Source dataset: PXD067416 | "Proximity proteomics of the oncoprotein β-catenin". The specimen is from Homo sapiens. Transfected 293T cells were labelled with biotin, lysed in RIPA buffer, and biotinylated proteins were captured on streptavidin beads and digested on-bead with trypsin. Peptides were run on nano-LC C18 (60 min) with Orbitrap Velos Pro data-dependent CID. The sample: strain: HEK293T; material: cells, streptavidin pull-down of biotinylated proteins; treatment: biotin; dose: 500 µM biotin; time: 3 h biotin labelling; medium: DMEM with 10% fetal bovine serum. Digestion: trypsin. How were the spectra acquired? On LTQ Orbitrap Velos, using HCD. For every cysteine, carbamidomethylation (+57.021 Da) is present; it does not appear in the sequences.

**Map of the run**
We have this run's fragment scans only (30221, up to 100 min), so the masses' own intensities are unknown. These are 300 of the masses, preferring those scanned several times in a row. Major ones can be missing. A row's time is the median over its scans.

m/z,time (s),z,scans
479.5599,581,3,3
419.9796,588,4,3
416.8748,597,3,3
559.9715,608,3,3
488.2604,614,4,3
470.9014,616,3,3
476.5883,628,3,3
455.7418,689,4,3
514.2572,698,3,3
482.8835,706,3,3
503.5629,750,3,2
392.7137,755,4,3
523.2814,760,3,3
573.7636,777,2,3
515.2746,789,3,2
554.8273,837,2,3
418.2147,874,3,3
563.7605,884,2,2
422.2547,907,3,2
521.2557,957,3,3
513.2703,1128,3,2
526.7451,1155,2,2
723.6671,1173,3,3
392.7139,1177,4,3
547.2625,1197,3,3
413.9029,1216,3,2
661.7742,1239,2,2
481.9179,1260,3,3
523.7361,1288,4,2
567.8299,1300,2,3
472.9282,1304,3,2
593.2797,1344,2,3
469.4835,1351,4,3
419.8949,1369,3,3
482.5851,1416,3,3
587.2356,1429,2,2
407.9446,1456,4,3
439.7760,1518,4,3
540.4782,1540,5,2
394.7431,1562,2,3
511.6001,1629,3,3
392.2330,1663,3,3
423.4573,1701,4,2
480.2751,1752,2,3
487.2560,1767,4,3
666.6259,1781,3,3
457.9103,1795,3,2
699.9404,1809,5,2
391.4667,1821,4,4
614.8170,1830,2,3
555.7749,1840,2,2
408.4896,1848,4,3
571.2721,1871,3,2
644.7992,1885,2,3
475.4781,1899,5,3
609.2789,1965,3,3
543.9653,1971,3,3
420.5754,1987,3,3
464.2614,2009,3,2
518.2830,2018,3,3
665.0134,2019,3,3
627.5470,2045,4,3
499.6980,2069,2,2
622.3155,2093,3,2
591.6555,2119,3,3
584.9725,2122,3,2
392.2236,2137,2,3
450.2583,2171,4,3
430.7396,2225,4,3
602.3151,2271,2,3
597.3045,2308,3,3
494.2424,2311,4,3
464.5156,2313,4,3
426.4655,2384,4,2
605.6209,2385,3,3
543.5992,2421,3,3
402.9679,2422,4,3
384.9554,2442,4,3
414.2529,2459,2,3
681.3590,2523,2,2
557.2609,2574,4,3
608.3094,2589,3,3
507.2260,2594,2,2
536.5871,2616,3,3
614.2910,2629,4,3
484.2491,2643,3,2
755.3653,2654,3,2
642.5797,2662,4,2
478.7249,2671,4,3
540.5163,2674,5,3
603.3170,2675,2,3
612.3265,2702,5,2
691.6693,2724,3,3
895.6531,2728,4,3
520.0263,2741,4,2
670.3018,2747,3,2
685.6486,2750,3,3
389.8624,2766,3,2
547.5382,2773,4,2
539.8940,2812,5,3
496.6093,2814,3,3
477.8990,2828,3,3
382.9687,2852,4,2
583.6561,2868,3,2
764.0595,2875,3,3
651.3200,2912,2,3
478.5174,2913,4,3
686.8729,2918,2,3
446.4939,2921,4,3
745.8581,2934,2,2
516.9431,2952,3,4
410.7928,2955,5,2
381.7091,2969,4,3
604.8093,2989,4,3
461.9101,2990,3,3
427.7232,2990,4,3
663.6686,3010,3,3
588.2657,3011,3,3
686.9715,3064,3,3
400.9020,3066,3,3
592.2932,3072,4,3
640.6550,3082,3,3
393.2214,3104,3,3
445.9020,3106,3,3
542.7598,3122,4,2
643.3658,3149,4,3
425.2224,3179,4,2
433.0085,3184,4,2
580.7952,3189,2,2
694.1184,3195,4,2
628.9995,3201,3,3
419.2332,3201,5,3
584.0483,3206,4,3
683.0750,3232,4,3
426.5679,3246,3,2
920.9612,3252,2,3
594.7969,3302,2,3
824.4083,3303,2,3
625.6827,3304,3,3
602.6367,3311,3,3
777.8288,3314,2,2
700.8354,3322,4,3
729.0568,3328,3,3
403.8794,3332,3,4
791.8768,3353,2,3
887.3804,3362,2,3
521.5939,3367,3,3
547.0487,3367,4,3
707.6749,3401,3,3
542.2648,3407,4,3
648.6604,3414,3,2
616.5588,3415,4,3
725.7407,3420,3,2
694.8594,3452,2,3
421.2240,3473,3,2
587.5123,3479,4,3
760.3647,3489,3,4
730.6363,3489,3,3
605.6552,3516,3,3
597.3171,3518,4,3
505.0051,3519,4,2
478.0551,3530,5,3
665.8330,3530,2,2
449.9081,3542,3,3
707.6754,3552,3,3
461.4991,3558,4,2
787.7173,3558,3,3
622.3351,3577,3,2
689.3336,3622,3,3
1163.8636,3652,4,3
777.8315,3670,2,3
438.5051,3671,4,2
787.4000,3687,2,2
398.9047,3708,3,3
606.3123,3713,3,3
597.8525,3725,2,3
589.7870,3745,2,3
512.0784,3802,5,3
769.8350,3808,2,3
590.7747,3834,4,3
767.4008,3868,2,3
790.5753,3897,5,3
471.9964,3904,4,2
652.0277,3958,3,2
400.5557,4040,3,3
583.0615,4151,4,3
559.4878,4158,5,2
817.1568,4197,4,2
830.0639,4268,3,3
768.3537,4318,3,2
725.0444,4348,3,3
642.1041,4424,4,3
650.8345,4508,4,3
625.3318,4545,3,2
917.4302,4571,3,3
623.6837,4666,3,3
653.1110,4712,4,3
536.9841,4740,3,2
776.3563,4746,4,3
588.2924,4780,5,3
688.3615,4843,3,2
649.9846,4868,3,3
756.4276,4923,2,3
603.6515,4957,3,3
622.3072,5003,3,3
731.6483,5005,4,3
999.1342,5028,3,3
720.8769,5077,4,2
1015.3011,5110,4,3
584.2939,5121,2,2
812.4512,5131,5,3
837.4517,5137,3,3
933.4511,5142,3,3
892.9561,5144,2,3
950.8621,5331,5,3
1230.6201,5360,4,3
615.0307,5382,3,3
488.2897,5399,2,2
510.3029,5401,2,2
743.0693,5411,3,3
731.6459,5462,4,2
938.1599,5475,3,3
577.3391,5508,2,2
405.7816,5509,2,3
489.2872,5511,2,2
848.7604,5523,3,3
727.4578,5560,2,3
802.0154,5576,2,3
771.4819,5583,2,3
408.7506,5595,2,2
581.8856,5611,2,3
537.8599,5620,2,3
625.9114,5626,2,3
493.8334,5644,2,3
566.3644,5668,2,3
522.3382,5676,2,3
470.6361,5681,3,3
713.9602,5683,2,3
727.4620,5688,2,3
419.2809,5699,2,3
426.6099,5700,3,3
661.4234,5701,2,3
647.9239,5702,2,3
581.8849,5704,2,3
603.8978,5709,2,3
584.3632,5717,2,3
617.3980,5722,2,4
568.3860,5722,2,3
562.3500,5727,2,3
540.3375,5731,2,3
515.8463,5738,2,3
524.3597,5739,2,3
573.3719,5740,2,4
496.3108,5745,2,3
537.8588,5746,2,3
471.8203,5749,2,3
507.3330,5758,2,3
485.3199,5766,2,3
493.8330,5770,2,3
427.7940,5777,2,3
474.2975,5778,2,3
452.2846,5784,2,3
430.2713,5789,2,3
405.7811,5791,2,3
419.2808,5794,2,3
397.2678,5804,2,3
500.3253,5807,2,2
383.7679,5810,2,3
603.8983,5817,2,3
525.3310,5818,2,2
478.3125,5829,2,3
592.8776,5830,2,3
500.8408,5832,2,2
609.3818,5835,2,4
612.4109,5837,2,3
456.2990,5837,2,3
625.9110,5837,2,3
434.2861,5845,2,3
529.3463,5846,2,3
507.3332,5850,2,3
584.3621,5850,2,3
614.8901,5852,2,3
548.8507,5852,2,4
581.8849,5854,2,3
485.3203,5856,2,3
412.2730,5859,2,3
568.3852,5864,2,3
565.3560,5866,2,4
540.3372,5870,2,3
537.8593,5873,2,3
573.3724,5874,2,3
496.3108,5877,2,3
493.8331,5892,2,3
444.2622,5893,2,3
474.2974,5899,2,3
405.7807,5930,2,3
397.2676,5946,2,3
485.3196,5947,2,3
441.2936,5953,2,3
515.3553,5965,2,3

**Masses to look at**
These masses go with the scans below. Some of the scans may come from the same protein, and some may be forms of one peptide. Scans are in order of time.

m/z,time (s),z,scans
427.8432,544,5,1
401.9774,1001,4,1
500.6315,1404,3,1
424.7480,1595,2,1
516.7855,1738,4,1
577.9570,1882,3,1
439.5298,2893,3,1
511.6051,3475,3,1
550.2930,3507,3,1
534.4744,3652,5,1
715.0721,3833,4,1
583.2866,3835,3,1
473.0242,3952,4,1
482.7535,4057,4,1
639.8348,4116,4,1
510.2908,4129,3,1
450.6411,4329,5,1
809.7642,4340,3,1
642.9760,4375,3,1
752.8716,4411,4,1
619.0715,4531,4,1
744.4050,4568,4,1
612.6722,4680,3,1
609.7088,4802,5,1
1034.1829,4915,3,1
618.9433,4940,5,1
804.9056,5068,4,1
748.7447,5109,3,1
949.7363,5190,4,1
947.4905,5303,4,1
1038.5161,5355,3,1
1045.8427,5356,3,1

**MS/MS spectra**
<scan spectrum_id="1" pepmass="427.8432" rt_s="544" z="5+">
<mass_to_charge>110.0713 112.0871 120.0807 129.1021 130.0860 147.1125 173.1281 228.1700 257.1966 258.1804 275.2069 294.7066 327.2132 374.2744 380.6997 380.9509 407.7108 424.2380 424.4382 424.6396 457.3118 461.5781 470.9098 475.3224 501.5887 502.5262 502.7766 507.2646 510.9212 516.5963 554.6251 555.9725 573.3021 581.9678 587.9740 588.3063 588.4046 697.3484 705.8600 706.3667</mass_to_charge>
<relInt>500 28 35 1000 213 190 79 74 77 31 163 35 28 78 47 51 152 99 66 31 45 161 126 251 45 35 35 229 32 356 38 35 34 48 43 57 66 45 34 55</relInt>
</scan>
Best candidate: unassigned

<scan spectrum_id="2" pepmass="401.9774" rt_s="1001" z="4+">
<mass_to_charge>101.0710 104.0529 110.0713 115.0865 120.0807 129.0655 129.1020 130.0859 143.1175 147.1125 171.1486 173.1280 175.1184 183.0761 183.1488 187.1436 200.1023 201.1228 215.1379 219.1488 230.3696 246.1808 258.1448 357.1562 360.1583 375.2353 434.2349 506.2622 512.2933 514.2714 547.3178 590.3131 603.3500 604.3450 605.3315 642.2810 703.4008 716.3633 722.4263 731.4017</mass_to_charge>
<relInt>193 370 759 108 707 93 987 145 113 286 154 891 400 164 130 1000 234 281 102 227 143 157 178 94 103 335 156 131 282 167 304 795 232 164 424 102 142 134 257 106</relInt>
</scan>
Best candidate: KMNMHKIPLHTVR
Match probability: 0.90
Annotation: 104.0529: imm(M), 110.0713: imm(H), 175.1184: y1, 357.1562: b3-NH3, 375.2353: y3, 512.2933: y4, 642.2810: b5, 722.4263: y6

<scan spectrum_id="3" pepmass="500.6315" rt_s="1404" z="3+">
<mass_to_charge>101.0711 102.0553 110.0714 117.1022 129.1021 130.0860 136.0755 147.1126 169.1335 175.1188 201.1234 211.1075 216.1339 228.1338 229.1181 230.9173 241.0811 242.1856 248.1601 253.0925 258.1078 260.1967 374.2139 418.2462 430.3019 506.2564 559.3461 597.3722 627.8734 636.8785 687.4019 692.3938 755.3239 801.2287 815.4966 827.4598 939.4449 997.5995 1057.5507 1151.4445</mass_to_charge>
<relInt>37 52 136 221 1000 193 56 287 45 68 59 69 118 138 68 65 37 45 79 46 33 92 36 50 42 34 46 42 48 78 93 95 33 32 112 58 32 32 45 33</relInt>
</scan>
Best candidate: VQESLKKQEGLLK
Match probability: 0.99
Annotation: 101.0711: imm(Q), 102.0553: imm(E), 129.1021: y1-H2O, 130.0860: y1-NH3, 147.1126: y1, 211.1075: b2-NH3, 228.1338: b2, 242.1856: y2-H2O, 260.1967: y2, 430.3019: y4, 559.3461: y5, 627.8734: y11-H2O++, 636.8785: y11++, 687.4019: y6, 692.3938: y12-NH3++, 815.4966: y7

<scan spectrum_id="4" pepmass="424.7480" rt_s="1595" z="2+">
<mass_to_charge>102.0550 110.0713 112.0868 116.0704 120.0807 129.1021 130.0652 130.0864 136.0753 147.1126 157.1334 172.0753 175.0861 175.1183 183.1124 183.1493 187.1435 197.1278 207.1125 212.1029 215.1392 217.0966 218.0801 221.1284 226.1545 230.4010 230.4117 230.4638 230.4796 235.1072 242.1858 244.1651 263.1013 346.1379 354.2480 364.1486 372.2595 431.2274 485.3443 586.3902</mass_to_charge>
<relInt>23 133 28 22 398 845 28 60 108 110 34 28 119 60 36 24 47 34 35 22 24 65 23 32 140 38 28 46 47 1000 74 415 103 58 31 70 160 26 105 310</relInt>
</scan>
Best candidate: DFTLKPK
Match probability: 0.99
Annotation: 120.0807: imm(F), 129.1021: y1-H2O, 130.0864: y1-NH3, 147.1126: y1, 187.1435: int TL-CO, 197.1278: int TL-H2O, 215.1392: int TL, 226.1545: y2-H2O, 235.1072: a2, 242.1858: int LK, 244.1651: y2, 263.1013: b2, 346.1379: b3-H2O, 354.2480: y3-H2O, 364.1486: b3, 372.2595: y3, 485.3443: y4, 586.3902: y5

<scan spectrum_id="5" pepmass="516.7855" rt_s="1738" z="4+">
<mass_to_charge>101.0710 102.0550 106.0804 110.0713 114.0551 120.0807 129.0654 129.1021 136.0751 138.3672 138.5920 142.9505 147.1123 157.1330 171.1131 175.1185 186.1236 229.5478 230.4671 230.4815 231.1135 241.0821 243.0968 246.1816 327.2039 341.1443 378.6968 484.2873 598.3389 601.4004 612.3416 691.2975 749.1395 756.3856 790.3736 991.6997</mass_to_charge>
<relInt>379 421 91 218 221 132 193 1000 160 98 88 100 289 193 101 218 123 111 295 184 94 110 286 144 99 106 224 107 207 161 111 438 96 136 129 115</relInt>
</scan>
Best candidate: GKGLGAQEQGATDHIKVQVK
Match probability: 0.90
Annotation: 101.0710: imm(Q), 102.0550: imm(E), 110.0713: imm(H), 129.1021: y1-H2O, 147.1123: y1, 186.1236: b2, 246.1816: y2, 484.2873: b6, 598.3389: y11++, 601.4004: y5, 612.3416: b7

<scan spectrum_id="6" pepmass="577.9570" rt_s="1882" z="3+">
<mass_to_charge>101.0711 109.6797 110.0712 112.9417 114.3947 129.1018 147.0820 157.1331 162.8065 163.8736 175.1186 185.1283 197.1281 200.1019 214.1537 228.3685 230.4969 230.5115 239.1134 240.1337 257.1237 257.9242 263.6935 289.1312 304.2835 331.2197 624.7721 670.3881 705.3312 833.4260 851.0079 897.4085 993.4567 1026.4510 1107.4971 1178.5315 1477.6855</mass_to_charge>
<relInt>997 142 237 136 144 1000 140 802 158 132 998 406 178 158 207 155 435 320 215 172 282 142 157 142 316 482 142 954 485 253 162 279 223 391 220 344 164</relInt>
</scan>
Best candidate: LAQQIANCKQCIER
Match probability: 0.99
Annotation: 101.0711: imm(Q), 157.1331: a2, 175.1186: y1, 185.1283: b2, 705.3312: y5, 833.4260: y6, 993.4567: y7, 1107.4971: y8, 1178.5315: y9

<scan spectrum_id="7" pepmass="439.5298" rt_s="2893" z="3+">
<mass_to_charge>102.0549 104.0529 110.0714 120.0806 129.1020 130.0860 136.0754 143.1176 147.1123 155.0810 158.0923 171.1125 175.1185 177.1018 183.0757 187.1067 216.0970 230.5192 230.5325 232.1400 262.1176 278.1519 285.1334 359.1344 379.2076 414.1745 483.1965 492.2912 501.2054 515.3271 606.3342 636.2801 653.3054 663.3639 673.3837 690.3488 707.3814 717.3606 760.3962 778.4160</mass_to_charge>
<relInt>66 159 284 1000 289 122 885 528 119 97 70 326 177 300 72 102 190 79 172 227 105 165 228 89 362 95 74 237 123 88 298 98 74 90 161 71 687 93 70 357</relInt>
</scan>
Best candidate: FHESYNFNMK
Match probability: 0.99
Annotation: 102.0549: imm(E), 104.0529: imm(M), 110.0714: imm(H), 120.0806: imm(F), 129.1020: y1-H2O, 130.0860: y1-NH3, 136.0754: imm(Y), 147.1123: y1, 278.1519: y2, 285.1334: b2, 414.1745: b3, 483.1965: b4-H2O, 501.2054: b4, 636.2801: y5-NH3, 653.3054: y5

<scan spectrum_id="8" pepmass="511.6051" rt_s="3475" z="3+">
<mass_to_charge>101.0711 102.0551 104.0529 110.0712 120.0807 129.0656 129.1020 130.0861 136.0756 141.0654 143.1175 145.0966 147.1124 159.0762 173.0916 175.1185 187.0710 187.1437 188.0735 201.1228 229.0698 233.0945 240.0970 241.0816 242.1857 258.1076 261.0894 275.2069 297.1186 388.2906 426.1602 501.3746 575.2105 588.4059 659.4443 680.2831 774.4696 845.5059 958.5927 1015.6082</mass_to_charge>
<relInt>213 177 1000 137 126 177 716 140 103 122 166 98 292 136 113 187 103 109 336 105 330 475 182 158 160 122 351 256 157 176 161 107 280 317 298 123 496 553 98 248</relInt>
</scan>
Best candidate: MEEQGLADASLLKK
Match probability: 0.99
Annotation: 101.0711: imm(Q), 102.0551: imm(E), 104.0529: imm(M), 129.1020: y1-H2O, 130.0861: y1-NH3, 141.0654: int AS-H2O, 147.1124: y1, 159.0762: int AS, 187.0710: int AD, 201.1228: int SL, 233.0945: a2, 240.0970: int EQ-H2O, 242.1857: int LK, 258.1076: int EQ, 261.0894: b2, 275.2069: y2, 388.2906: y3, 501.3746: y4, 575.2105: b5, 588.4059: y5, 659.4443: y6, 774.4696: y7, 845.5059: y8, 958.5927: y9, 1015.6082: y10

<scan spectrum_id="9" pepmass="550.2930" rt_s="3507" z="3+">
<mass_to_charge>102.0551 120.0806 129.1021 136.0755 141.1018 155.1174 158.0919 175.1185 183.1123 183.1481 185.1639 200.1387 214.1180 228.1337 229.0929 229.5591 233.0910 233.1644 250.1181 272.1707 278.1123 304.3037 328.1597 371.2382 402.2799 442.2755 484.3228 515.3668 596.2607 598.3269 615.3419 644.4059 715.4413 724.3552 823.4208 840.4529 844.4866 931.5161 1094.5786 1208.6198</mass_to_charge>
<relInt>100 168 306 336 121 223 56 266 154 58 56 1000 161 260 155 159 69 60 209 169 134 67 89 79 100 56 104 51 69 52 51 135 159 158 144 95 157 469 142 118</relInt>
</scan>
Best candidate: NIVNNYSEAEIKVR
Match probability: 0.99
Annotation: 102.0551: imm(E), 136.0755: imm(Y), 158.0919: y1-NH3, 175.1185: y1, 200.1387: a2, 214.1180: int VN, 228.1337: b2, 229.0929: int NN, 250.1181: int NY-CO, 278.1123: int NY, 328.1597: int VNN, 402.2799: y3, 515.3668: y4, 644.4059: y5, 715.4413: y6, 844.4866: y7, 931.5161: y8, 1094.5786: y9, 1208.6198: y10

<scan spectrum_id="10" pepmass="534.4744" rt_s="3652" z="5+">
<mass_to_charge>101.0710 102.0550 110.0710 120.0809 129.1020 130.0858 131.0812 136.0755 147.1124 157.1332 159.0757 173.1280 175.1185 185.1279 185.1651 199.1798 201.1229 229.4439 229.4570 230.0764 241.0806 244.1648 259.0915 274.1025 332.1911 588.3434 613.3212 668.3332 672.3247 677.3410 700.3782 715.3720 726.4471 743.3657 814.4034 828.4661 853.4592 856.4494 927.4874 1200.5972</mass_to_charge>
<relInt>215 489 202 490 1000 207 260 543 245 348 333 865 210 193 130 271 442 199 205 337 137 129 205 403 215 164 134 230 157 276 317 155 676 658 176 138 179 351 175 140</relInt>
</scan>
Best candidate: LADRESALASADLEEEIHQKQGQK isolated at M+2
Match probability: 0.90
Annotation: 101.0710: imm(Q), 102.0550: imm(E), 110.0710: imm(H), 129.1020: y1-H2O, 130.0858: y1-NH3, 147.1124: y1, 157.1332: a2, 185.1279: b2, 274.1025: int SAD, 332.1911: y3, 588.3434: y5, 668.3332: y11-H2O++, 672.3247: b6, 677.3410: y11++, 715.3720: a7, 743.3657: b7, 853.4592: y7, 856.4494: b8, 927.4874: b9

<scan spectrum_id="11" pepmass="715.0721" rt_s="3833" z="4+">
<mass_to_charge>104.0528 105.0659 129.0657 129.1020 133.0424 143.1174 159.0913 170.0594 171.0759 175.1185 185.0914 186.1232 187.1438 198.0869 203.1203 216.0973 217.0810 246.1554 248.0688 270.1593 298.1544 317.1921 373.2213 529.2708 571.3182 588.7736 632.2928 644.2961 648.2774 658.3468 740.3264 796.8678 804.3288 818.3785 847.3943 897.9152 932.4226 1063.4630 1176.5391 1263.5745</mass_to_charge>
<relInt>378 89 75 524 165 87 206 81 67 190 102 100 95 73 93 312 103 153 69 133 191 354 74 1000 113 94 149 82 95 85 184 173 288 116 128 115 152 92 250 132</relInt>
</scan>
Best candidate: TNGKGISCMNTTLSESPFKCDPDAAR
Match probability: 0.90
Annotation: 104.0528: imm(M), 133.0424: imm(C(cam)), 175.1185: y1, 185.0914: int SP, 186.1232: int GK, 198.0869: b2-H2O, 216.0973: b2, 217.0810: int SE, 246.1554: y2, 248.0688: int SC, 317.1921: y3, 373.2213: int PFK, 529.2708: y5, 571.3182: b6, 588.7736: y10++, 632.2928: y11++, 644.2961: y6, 648.2774: int PFKCD, 658.3468: b7, 740.3264: y13++, 796.8678: y14++, 804.3288: y7, 818.3785: b8, 847.3943: y15++, 897.9152: y16++, 932.4226: y8, 1063.4630: b10, 1176.5391: y10, 1263.5745: y11

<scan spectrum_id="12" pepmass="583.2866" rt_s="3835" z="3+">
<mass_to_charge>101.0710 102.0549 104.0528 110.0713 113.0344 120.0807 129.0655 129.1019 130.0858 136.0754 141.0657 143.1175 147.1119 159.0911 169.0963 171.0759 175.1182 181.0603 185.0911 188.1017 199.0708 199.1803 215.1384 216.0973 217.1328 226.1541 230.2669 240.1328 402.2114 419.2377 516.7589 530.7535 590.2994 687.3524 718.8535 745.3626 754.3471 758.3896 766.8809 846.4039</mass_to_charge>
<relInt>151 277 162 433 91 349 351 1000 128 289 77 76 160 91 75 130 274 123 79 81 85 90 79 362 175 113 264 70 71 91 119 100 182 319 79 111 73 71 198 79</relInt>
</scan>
Best candidate: TNPFSDRTAAPGNPFR
Match probability: 0.90
Annotation: 120.0807: imm(F), 175.1182: y1, 188.1017: a2, 199.0708: b2-NH3, 216.0973: b2, 240.1328: int AAP, 402.2114: y3-NH3, 419.2377: y3, 590.2994: y5, 687.3524: y6, 758.3896: y7, 766.8809: y14++

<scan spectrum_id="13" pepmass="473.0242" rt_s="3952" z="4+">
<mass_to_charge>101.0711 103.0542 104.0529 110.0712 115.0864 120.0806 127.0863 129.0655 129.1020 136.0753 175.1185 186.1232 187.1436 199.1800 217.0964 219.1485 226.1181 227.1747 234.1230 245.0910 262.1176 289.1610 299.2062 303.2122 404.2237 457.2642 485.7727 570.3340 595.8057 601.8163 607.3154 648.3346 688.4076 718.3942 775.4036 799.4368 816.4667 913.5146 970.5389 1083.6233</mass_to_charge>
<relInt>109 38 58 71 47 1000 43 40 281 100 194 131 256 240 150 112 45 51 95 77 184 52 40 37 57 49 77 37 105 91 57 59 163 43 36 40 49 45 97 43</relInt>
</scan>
Best candidate: FNFVGKILGPQGNTIKR
Match probability: 0.99
Annotation: 101.0711: imm(Q), 120.0806: imm(F), 175.1185: y1, 186.1232: int GK, 199.1800: int IL-CO, 226.1181: int PQ, 227.1747: int IL, 234.1230: a2, 245.0910: b2-NH3, 262.1176: b2, 299.2062: int GKI, 303.2122: y2, 457.2642: y8++, 485.7727: y9++, 688.4076: y6, 799.4368: y7-NH3, 816.4667: y7, 913.5146: y8, 970.5389: y9, 1083.6233: y10

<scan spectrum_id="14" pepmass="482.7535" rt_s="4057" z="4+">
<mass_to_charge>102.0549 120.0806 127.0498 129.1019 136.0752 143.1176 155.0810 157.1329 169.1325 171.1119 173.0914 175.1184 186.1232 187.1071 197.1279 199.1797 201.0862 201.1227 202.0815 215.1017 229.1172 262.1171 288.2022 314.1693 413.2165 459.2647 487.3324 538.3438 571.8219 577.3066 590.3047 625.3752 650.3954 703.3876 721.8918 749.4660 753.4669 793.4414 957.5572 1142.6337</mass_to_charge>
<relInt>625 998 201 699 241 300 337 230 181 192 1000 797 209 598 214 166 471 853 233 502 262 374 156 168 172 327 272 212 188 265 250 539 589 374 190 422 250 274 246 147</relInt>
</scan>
Best candidate: AEGDISNVANGFKSHLIR
Match probability: 0.99
Annotation: 102.0549: imm(E), 120.0806: imm(F), 173.0914: a2, 175.1184: y1, 201.0862: b2, 288.2022: y2, 538.3438: y4, 571.8219: y10++, 625.3752: y5, 721.8918: y13++, 753.4669: y6, 957.5572: y8, 1142.6337: y10

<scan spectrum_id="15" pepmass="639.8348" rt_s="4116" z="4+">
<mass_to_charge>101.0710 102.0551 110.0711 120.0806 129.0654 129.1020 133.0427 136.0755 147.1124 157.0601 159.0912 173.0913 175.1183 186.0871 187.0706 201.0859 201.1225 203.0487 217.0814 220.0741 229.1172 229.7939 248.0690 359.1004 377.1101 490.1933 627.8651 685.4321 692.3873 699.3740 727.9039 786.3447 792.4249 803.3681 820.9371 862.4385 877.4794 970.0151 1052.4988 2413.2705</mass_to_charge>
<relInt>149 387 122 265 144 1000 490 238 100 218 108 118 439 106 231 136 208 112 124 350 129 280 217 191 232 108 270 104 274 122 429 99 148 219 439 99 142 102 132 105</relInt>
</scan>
Best candidate: CSELKGQLGEAEGENLRLQGLVR
Match probability: 0.99
Annotation: 101.0710: imm(Q), 102.0551: imm(E), 133.0427: a1, 173.0913: int EA-CO, 175.1183: y1, 186.0871: int GQ, 187.0706: int GE, 201.0859: int EA, 217.0814: int SE, 220.0741: a2, 248.0690: b2, 359.1004: b3-H2O, 377.1101: b3, 490.1933: b4, 627.8651: y11++, 685.4321: y6, 692.3873: y12++, 727.9039: y13++, 786.3447: b7-NH3, 792.4249: y14++, 803.3681: b7, 820.9371: y15++, 877.4794: y16++, 970.0151: y18++

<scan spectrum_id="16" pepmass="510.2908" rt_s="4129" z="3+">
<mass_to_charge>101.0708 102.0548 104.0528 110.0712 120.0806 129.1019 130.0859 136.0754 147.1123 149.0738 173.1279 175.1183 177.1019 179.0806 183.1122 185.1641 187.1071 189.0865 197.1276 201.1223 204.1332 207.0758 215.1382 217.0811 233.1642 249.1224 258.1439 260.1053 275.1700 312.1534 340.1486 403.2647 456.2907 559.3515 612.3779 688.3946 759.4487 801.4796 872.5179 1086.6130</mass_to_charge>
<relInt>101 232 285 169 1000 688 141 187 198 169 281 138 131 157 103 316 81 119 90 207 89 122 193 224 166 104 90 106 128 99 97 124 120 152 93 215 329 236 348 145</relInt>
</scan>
Best candidate: LSEIDVALEGVKGAK
Match probability: 0.98
Annotation: 102.0548: imm(E), 129.1019: y1-H2O, 130.0859: y1-NH3, 147.1123: y1, 173.1279: a2, 183.1122: b2-H2O, 201.1223: b2, 258.1439: y3-NH3, 275.1700: y3, 312.1534: b3-H2O, 403.2647: y4, 559.3515: y6, 688.3946: y7, 801.4796: y8, 872.5179: y9, 1086.6130: y11

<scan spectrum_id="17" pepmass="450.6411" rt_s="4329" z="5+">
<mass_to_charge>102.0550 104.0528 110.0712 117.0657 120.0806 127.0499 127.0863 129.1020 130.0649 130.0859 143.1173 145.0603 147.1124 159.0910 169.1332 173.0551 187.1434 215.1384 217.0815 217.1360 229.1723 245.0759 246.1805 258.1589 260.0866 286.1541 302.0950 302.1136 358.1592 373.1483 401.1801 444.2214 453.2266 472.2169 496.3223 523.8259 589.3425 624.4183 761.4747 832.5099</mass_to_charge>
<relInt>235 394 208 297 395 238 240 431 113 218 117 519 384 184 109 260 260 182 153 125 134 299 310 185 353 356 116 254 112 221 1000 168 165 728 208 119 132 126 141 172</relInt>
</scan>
Best candidate: VWDAVSGDELMTLAHKHIVK
Match probability: 0.99
Annotation: 102.0550: imm(E), 104.0528: imm(M), 110.0712: imm(H), 117.0657: int SG-CO, 127.0499: int SG-H2O, 129.1020: y1-H2O, 130.0859: y1-NH3, 145.0603: int SG, 147.1124: y1, 159.0910: imm(W), 173.0551: int GD, 187.1434: int TL-CO, 215.1384: int TL, 217.0815: int DE-CO, 245.0759: int DE, 246.1805: y2, 258.1589: a2, 260.0866: int SGD, 286.1541: b2, 302.0950: int GDE, 302.1136: int WD, 358.1592: int DEL, 373.1483: int WDA, 401.1801: b3, 444.2214: a4, 472.2169: b4, 496.3223: y4, 523.8259: y9++, 589.3425: y10++, 624.4183: y5, 761.4747: y6, 832.5099: y7

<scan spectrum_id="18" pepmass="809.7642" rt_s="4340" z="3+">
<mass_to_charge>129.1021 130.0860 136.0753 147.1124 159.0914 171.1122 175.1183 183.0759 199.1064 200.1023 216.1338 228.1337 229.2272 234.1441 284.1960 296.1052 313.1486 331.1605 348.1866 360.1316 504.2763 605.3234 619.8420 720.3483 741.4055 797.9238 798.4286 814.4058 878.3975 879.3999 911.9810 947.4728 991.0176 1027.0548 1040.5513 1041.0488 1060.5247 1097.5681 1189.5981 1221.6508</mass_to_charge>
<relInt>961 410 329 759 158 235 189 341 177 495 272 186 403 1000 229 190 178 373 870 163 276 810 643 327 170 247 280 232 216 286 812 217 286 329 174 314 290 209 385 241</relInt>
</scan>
Best candidate: [+42.0106]-ALLRRPTVSSDLENIDTGVNSK
Match probability: 0.90
Annotation: 129.1021: y1-H2O, 130.0860: y1-NH3, 147.1124: y1, 171.1122: int PT-CO, 199.1064: int PT, 216.1338: y2-H2O, 228.1337: int NI, 234.1441: y2, 331.1605: y3-NH3, 348.1866: y3, 504.2763: y5, 605.3234: y6, 619.8420: b11++, 720.3483: y7, 797.9238: b14++, 798.4286: b14++ iso1, 911.9810: b16++, 947.4728: y9, 991.0176: b18++, 1040.5513: b19++, 1041.0488: b19++ iso1, 1097.5681: b20++, 1189.5981: y11, 1221.6508: b11-NH3

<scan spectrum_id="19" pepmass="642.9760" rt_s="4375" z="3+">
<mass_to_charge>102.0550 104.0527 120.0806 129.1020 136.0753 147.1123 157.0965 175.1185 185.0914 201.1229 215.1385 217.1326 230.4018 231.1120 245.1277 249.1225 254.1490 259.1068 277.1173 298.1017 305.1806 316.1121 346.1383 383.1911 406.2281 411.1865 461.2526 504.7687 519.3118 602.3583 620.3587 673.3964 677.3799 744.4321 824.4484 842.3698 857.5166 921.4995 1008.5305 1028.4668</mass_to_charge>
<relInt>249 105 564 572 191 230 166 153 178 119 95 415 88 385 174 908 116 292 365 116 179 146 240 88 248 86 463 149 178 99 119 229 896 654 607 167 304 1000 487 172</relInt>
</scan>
Best candidate: EGLENDLKSVNFDMTSK
Match probability: 0.60
Annotation: 102.0550: a1, 104.0527: imm(M), 120.0806: imm(F), 129.1020: y1-H2O, 147.1123: y1, 411.1865: b4-H2O, 842.3698: y7, 1028.4668: y9

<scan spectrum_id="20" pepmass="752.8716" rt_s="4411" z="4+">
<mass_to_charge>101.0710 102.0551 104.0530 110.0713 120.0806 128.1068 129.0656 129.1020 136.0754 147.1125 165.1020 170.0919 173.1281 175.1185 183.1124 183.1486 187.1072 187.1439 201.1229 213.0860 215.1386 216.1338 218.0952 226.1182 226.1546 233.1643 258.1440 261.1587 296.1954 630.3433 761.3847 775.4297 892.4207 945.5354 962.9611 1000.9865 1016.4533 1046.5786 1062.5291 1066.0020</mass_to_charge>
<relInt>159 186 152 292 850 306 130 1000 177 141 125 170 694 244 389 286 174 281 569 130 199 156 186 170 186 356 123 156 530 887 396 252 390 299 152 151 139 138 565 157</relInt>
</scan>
Best candidate: VTLFSDSKPLGSEDIDNQGLMMPKEEK
Match probability: 0.90
Annotation: 101.0710: imm(Q), 102.0551: imm(E), 104.0530: imm(M), 120.0806: imm(F), 129.1020: y1-H2O, 147.1125: y1, 173.1281: a2, 183.1124: b2-H2O, 187.1439: int TL-CO, 201.1229: b2, 215.1386: int TL, 216.1338: int SK, 226.1546: int KP, 233.1643: int LF-CO, 258.1440: y2-H2O, 261.1587: int LF, 296.1954: b3-H2O, 630.3433: y5, 761.3847: y6, 892.4207: y7, 1062.5291: y9, 1066.0020: y19++

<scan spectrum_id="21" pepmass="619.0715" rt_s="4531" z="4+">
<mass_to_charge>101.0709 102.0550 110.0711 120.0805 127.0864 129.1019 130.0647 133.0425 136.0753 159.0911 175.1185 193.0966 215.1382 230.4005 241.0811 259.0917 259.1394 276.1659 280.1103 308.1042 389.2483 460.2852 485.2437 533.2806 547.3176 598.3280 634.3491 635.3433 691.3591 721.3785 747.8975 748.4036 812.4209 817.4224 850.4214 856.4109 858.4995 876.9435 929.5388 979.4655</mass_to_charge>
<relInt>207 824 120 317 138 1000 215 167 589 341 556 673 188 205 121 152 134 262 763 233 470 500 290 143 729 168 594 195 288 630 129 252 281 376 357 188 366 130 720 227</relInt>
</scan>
Best candidate: QRAELEELRQQLEESSSALTR
Match probability: 0.99
Annotation: 101.0709: a1, 102.0550: imm(E), 175.1185: y1, 215.1382: int LT, 241.0811: int EE-H2O, 259.0917: int EE, 259.1394: y2-NH3, 276.1659: y2, 389.2483: y3, 460.2852: y4, 485.2437: b4, 547.3176: y5, 598.3280: b5, 634.3491: y6, 691.3591: b11++, 721.3785: y7, 747.8975: b12++, 812.4209: b13++, 850.4214: y8, 856.4109: b7, 876.9435: b14++, 979.4655: y9

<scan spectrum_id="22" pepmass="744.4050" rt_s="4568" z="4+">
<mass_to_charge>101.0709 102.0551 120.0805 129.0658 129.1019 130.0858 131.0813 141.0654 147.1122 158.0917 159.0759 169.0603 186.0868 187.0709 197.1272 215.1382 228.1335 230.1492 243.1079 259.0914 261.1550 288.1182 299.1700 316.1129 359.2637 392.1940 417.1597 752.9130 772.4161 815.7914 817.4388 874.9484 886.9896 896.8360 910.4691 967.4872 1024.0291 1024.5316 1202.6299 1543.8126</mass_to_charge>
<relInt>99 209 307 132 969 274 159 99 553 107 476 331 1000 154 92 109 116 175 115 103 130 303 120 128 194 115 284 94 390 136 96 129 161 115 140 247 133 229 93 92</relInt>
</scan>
Best candidate: TGEEINFGKLITKPSEGTTLRVEDLVK
Match probability: 0.90
Annotation: 102.0551: imm(E), 120.0805: imm(F), 129.1019: y1-H2O, 130.0858: y1-NH3, 131.0813: a2, 141.0654: b2-H2O, 147.1122: y1, 159.0759: b2, 169.0603: int GE-H2O, 187.0709: int GE, 197.1272: int IT-H2O, 215.1382: int IT, 228.1335: int IN, 230.1492: int TK, 259.0914: int EE, 288.1182: b3, 316.1129: int GEE, 359.2637: y3, 417.1597: b4, 772.4161: y14++, 815.7914: y22+++, 886.9896: y16++, 1202.6299: b11, 1543.8126: y14

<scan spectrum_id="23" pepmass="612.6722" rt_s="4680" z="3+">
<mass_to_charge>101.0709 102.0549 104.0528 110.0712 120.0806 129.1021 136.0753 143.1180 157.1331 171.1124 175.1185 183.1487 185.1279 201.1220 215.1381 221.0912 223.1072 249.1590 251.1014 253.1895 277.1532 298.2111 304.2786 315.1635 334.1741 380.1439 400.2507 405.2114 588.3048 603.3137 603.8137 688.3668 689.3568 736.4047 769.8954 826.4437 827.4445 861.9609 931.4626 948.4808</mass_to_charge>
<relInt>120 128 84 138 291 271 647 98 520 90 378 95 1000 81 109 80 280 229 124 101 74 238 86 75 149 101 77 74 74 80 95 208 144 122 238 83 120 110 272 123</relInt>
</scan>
Best candidate: IALYGLGSIPDERLYR
Match probability: 0.99
Annotation: 102.0549: imm(E), 136.0753: imm(Y), 143.1180: int GL-CO, 157.1331: a2, 171.1124: int GL, 175.1185: y1, 185.1279: b2, 201.1220: int SI, 221.0912: int YG, 249.1590: int LY-CO, 277.1532: int LY, 298.2111: b3, 315.1635: int GLGS, 334.1741: int LYG, 405.2114: int ALYG, 603.3137: y10++, 603.8137: y10++ iso1, 688.3668: y12++, 736.4047: y5, 769.8954: y13++, 826.4437: y14++, 861.9609: y15++, 931.4626: y7-NH3, 948.4808: y7

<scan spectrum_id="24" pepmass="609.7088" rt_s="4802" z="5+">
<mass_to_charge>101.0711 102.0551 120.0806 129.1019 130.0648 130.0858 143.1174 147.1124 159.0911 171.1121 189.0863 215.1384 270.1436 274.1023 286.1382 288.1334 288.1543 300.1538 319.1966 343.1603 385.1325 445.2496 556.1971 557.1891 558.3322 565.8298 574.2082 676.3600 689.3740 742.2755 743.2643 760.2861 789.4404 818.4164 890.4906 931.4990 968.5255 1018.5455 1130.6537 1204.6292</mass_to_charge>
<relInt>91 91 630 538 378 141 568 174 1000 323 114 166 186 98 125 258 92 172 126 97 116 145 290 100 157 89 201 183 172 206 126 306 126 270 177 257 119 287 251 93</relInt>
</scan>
Best candidate: QGDTGDWIGTFLGHKGAVWGATLNKDATK
Match probability: 0.90
Annotation: 101.0711: a1, 120.0806: imm(F), 129.1019: y1-H2O, 130.0858: y1-NH3, 143.1174: int IG-CO, 147.1124: y1, 159.0911: imm(W), 171.1121: int IG, 215.1384: int TL, 274.1023: int GDT, 319.1966: y3, 385.1325: b4-NH3, 556.1971: b6-H2O, 574.2082: b6, 676.3600: y6, 742.2755: b7-H2O, 743.2643: b7-NH3, 760.2861: b7, 789.4404: y7, 890.4906: y8, 1018.5455: y10, 1204.6292: y11

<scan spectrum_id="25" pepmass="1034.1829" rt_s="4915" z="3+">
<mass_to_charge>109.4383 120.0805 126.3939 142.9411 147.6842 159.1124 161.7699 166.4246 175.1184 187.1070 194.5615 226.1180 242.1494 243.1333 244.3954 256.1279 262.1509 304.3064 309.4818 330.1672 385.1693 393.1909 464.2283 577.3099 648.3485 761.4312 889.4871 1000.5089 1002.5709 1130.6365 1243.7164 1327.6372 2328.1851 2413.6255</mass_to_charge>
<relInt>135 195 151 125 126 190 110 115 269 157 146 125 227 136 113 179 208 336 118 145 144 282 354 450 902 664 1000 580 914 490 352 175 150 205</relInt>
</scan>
Best candidate: VSSELEQARPQTSGEEELQLQLALAMSR
Match probability: 0.90
Annotation: 159.1124: a2, 175.1184: y1, 187.1070: b2, 226.1180: int PQ, 242.1494: int LQ, 243.1333: int EL, 256.1279: b3-H2O, 262.1509: y2, 330.1672: int SEL, 385.1693: b4-H2O, 393.1909: y3, 464.2283: y4, 577.3099: y5, 648.3485: y6, 761.4312: y7, 889.4871: y8, 1000.5089: b9, 1002.5709: y9, 1130.6365: y10, 1243.7164: y11, 2328.1851: y21

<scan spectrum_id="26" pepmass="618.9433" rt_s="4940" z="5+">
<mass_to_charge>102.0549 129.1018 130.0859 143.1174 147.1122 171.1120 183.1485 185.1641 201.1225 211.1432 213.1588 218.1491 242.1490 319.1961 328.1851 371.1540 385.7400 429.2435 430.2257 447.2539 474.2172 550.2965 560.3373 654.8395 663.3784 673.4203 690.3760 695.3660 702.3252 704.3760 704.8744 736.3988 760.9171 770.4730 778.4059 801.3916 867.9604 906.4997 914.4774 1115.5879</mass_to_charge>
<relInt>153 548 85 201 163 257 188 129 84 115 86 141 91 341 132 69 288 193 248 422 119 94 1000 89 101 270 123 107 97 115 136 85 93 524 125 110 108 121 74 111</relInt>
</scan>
Best candidate: VAIEHLDKISDSVLVDIKDTEPLIQTAK
Match probability: 0.99
Annotation: 102.0549: imm(E), 129.1018: y1-H2O, 130.0859: y1-NH3, 143.1174: a2, 147.1122: y1, 171.1120: b2, 183.1485: int PL-CO, 185.1641: int VL-CO, 201.1225: y2-NH3, 211.1432: int PL, 213.1588: int VL, 218.1491: y2, 242.1490: int IQ, 319.1961: y3, 328.1851: int LVD, 385.7400: y7++, 429.2435: y4-H2O, 430.2257: y4-NH3, 447.2539: y4, 474.2172: int KDTE, 550.2965: b5, 560.3373: y5, 654.8395: b12++, 663.3784: b6, 673.4203: y6, 695.3660: b13-H2O++, 704.3760: b13++, 704.8744: b13++ iso1, 736.3988: y13++, 760.9171: b14++, 770.4730: y7, 778.4059: b7, 867.9604: b16++, 906.4997: b8, 1115.5879: y10

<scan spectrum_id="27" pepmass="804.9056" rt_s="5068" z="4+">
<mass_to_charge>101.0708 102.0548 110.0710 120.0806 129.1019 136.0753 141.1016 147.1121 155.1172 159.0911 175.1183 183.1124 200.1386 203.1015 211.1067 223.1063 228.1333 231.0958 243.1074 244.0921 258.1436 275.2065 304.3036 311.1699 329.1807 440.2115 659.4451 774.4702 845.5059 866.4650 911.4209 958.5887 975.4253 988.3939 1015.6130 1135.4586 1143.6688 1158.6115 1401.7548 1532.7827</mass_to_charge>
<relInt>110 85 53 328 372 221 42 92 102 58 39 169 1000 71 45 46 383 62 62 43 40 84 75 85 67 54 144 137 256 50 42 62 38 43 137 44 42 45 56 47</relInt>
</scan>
Against scan 8, this peptide measures about 1683.80 Da heavier. Recurring here: that scan's y1, y2, y6, y7, y8, y9 and y10.
Best candidate: NLTEDNSQNQDLIAKMEEQGLADASLLKK
Match probability: 0.90
Annotation: 101.0708: imm(Q), 102.0548: imm(E), 129.1019: y1-H2O, 147.1121: y1, 200.1386: a2, 203.1015: int TE-CO, 211.1067: b2-NH3, 228.1333: b2, 231.0958: int TE, 243.1074: int QN, 244.0921: int QD, 275.2065: y2, 311.1699: b3-H2O, 329.1807: b3, 440.2115: b4-H2O, 659.4451: y6, 774.4702: y7, 845.5059: y8, 866.4650: y16++, 958.5887: y9, 1015.6130: y10, 1143.6688: y11, 1401.7548: y13, 1532.7827: y14

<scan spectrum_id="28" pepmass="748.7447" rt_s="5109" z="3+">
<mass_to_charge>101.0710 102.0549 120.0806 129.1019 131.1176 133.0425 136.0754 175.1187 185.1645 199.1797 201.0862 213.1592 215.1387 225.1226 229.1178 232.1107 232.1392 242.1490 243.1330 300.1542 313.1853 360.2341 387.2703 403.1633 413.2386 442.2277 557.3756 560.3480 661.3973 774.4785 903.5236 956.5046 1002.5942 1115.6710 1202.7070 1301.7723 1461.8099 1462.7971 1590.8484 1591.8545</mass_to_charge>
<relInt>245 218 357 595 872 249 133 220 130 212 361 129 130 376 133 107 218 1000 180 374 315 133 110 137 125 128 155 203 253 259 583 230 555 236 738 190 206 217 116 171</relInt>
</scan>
Best candidate: LQAEVLECVSLVELTSLKGR
Match probability: 0.99
Annotation: 101.0710: imm(Q), 102.0549: imm(E), 133.0425: imm(C(cam)), 175.1187: y1, 185.1645: int VL-CO, 201.0862: int AE, 213.1592: int VL, 215.1387: int LT, 225.1226: b2-NH3, 229.1178: int EV, 232.1392: y2, 242.1490: b2, 243.1330: int LE, 300.1542: int AEV, 313.1853: b3, 360.2341: y3, 403.1633: int LEC, 413.2386: int AEVL, 442.2277: b4, 560.3480: y5, 661.3973: y6, 774.4785: y7, 903.5236: y8, 1002.5942: y9, 1115.6710: y10, 1202.7070: y11, 1301.7723: y12, 1461.8099: y13, 1590.8484: y14, 1591.8545: y14 iso1

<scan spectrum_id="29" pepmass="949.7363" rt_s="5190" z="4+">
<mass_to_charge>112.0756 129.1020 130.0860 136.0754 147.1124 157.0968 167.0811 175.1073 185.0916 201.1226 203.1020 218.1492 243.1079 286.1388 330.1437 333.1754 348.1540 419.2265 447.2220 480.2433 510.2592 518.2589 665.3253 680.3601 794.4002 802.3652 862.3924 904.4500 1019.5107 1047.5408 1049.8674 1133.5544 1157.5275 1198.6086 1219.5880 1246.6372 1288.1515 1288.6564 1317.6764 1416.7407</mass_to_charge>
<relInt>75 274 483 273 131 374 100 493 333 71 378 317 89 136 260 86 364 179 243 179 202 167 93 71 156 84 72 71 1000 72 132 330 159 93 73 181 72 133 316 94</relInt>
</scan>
Best candidate: TTPSYVAFTDTERLIGDAAKNQVALNPQNTVFDAK
Match probability: 0.90
Annotation: 129.1020: y1-H2O, 130.0860: y1-NH3, 136.0754: imm(Y), 147.1124: y1, 175.1073: a2, 185.0916: b2-H2O, 201.1226: y2-NH3, 203.1020: b2, 218.1492: y2, 243.1079: int NQ, 286.1388: int TPS, 330.1437: int PSY-H2O, 333.1754: y3, 348.1540: int PSY, 419.2265: int VAFT, 447.2220: int PSYV, 480.2433: y4, 510.2592: y9++, 518.2589: int PSYVA, 665.3253: int PSYVAF, 680.3601: y6, 794.4002: y7, 904.4500: y8-H2O, 1019.5107: y9, 1049.8674: y29+++, 1133.5544: y10, 1198.6086: y33+++, 1246.6372: y11, 1317.6764: y12, 1416.7407: y13

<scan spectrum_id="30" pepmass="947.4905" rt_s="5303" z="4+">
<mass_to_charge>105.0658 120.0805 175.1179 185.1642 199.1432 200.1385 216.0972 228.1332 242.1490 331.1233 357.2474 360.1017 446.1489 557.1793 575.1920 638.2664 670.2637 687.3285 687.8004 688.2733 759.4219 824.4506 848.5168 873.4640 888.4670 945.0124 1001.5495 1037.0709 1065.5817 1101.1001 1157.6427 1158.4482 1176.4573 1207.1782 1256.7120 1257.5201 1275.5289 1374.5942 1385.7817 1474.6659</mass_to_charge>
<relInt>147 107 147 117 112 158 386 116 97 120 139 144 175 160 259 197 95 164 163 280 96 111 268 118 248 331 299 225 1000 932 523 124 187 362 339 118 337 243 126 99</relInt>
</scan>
Best candidate: SQDDEIGDGTTGVVVLAGALLEEAEQLLDRGIHPIR
Match probability: 0.99
Annotation: 175.1179: y1, 199.1432: int VV, 216.0972: b2, 242.1490: int QL, 331.1233: b3, 360.1017: int DDE, 446.1489: b4, 557.1793: b5-H2O, 575.1920: b5, 670.2637: b6-H2O, 688.2733: b6, 759.4219: y13++, 848.5168: y7, 888.4670: y15++, 945.0124: y16++, 1001.5495: y17++, 1037.0709: y18++, 1065.5817: y19++, 1101.1001: y20++, 1157.6427: y21++, 1158.4482: b12-H2O, 1176.4573: b12, 1207.1782: y22++, 1256.7120: y23++, 1257.5201: b13-H2O, 1275.5289: b13, 1374.5942: b14

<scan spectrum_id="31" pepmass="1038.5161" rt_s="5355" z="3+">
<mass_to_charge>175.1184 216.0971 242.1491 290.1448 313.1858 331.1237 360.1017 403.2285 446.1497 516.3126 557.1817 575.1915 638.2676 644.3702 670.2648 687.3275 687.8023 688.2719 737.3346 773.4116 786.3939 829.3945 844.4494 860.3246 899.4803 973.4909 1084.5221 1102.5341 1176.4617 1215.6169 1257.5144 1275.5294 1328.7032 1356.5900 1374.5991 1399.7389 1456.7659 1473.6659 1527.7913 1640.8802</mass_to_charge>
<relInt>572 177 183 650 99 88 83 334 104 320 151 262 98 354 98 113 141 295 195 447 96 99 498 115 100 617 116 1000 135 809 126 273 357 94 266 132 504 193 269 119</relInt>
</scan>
Against scan 30, the neutral mass is about 673.41 Da lighter. Recurring here: scan 30's b3, b4, b5, b6, b12, b13, b14 and y1.
Best candidate: SQDDEIGDGTTGVVVLAGALLEEAEQLLDR
Match probability: 0.99
Annotation: 175.1184: y1, 216.0971: b2, 242.1491: int QL, 290.1448: y2, 313.1858: int LAGA, 331.1237: b3, 360.1017: int DDE, 403.2285: y3, 446.1497: b4, 516.3126: y4, 557.1817: b5-H2O, 575.1915: b5, 644.3702: y5, 670.2648: b6-H2O, 688.2719: b6, 773.4116: y6, 844.4494: y7, 860.3246: b8, 973.4909: y8, 1084.5221: y9-H2O, 1102.5341: y9, 1176.4617: b12, 1215.6169: y10, 1257.5144: b13-H2O, 1275.5294: b13, 1328.7032: y11, 1356.5900: b14-H2O, 1374.5991: b14, 1399.7389: y12, 1456.7659: y13, 1473.6659: b15, 1527.7913: y14, 1640.8802: y15

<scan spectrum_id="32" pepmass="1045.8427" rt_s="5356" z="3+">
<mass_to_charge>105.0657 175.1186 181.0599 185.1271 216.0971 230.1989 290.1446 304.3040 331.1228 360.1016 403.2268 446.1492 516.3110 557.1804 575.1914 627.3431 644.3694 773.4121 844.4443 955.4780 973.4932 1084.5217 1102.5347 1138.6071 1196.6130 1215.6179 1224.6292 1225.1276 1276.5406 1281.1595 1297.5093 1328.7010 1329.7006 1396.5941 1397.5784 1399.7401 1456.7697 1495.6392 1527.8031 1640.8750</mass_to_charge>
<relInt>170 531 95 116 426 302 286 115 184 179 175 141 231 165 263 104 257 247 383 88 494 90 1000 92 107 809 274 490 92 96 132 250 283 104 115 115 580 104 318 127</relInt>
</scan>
Compared with scan 31, the neutral mass is about 21.98 Da heavier. The peaks in common include scan 31's y8, y9, y10, y11, y12, y13, y14 and y15. Moved by the same mass: that scan's b13 to 1297.5093, b14 to 1396.5941, b15 to 1495.6392.
Best candidate: SQDDEIGDGTTGVVVLAGALLEEAEQLLDR plus a sodium ion in place of a proton (+21.982 Da), site not determined
Match probability: 0.90
Annotation: 175.1186: y1, 185.1271: int LA, 216.0971: b2, 290.1446: y2, 331.1228: b3, 360.1016: int DDE, 403.2268: y3, 446.1492: b4, 516.3110: y4, 557.1804: b5-H2O, 575.1914: b5, 627.3431: y5-NH3, 644.3694: y5, 773.4121: y6, 844.4443: y7, 955.4780: y8-H2O, 973.4932: y8, 1084.5217: y9-H2O, 1102.5347: y9, 1215.6179: y10, 1224.6292: y24++, 1225.1276: y24++ iso1, 1281.1595: y25++, 1297.5093: b13, 1328.7010: y11, 1329.7006: y11 iso1, 1396.5941: b14, 1399.7401: y12, 1456.7697: y13, 1495.6392: b15, 1527.8031: y14, 1640.8750: y15

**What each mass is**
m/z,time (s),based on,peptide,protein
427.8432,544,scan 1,unassigned,-
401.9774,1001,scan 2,KMNMHKIPLHTVR,MRE11
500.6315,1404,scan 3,VQESLKKQEGLLK,PDCD6IP
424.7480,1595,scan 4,DFTLKPK,PINX1
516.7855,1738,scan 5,GKGLGAQEQGATDHIKVQVK,PINX1
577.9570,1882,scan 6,LAQQIANCKQCIER,MID1
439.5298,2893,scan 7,FHESYNFNMK,KAT7
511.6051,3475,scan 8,MEEQGLADASLLKK,ATXN10
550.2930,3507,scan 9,NIVNNYSEAEIKVR,EPN2
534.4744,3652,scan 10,LADRESALASADLEEEIHQKQGQK isolated at M+2,RBM34
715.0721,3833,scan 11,TNGKGISCMNTTLSESPFKCDPDAAR,PPA1
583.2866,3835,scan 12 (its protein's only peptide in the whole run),TNPFSDRTAAPGNPFR,SYNJ1 (rests on one peptide)
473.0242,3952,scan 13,FNFVGKILGPQGNTIKR,KHDRBS1
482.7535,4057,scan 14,AEGDISNVANGFKSHLIR,ATXN10
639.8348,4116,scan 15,CSELKGQLGEAEGENLRLQGLVR,CEP131
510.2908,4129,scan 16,LSEIDVALEGVKGAK,EFHD1
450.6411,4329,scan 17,VWDAVSGDELMTLAHKHIVK,STRAP
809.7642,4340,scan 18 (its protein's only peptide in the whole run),[+42.0106]-ALLRRPTVSSDLENIDTGVNSK,CCNB2 (rests on one peptide)
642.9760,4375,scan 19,EGLENDLKSVNFDMTSK (uncertain),"PDCD6IP, if the peptide is right"
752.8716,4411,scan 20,VTLFSDSKPLGSEDIDNQGLMMPKEEK,BMS1
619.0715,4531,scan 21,QRAELEELRQQLEESSSALTR,CEP131
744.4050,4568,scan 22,TGEEINFGKLITKPSEGTTLRVEDLVK,MRE11
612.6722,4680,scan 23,IALYGLGSIPDERLYR,MRE11
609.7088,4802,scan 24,QGDTGDWIGTFLGHKGAVWGATLNKDATK,STRAP
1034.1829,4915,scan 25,VSSELEQARPQTSGEEELQLQLALAMSR,EPN2
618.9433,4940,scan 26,VAIEHLDKISDSVLVDIKDTEPLIQTAK,CCT5
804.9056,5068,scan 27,NLTEDNSQNQDLIAKMEEQGLADASLLKK,ATXN10
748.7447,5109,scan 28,LQAEVLECVSLVELTSLKGR,APRT
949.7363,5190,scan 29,TTPSYVAFTDTERLIGDAAKNQVALNPQNTVFDAK,HSPA1A
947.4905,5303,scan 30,SQDDEIGDGTTGVVVLAGALLEEAEQLLDRGIHPIR,CCT5
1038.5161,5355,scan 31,SQDDEIGDGTTGVVVLAGALLEEAEQLLDR,CCT5
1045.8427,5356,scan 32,SQDDEIGDGTTGVVVLAGALLEEAEQLLDR + a sodium ion in place of a proton (+21.982 Da) (site open),CCT5

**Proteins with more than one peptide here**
- Scans 2, 22 and 23: 3 peptides of Double-strand break repair protein MRE11 (MRE11, P49959). These scans cover residues 176-191, 293-305 and 408-434 of its 708 residues.
- Scans 4 and 5: 2 peptides of PIN2/TERF1-interacting telomerase inhibitor 1 (PINX1, Q96BK5). These scans cover residues 42-61 and 288-294 of its 328 residues.
- Scans 8, 14 and 27: 3 peptides of Ataxin-10 (ATXN10, Q9UBB4). These scans cover residues 359-376 and 424-452 of its 475 residues.
- Scans 9 and 25: 2 peptides of Epsin-2 (EPN2, O95208). These scans cover residues 12-25 and 261-288 of its 641 residues.
- Scans 15 and 21: 2 peptides of Centrosomal protein of 131 kDa (CEP131, Q9UPN4). These scans cover residues 814-834 and 951-973 of its 1083 residues.
- Scans 17 and 24: 2 peptides of Serine-threonine kinase receptor-associated protein (STRAP, Q9Y3F4). These scans cover residues 45-73 and 85-104 of its 350 residues.
- Scans 26, 30, 31 and 32: 3 peptides of T-complex protein 1 subunit epsilon (CCT5, P48643). These scans cover residues 97-132 and 143-170 of its 541 residues.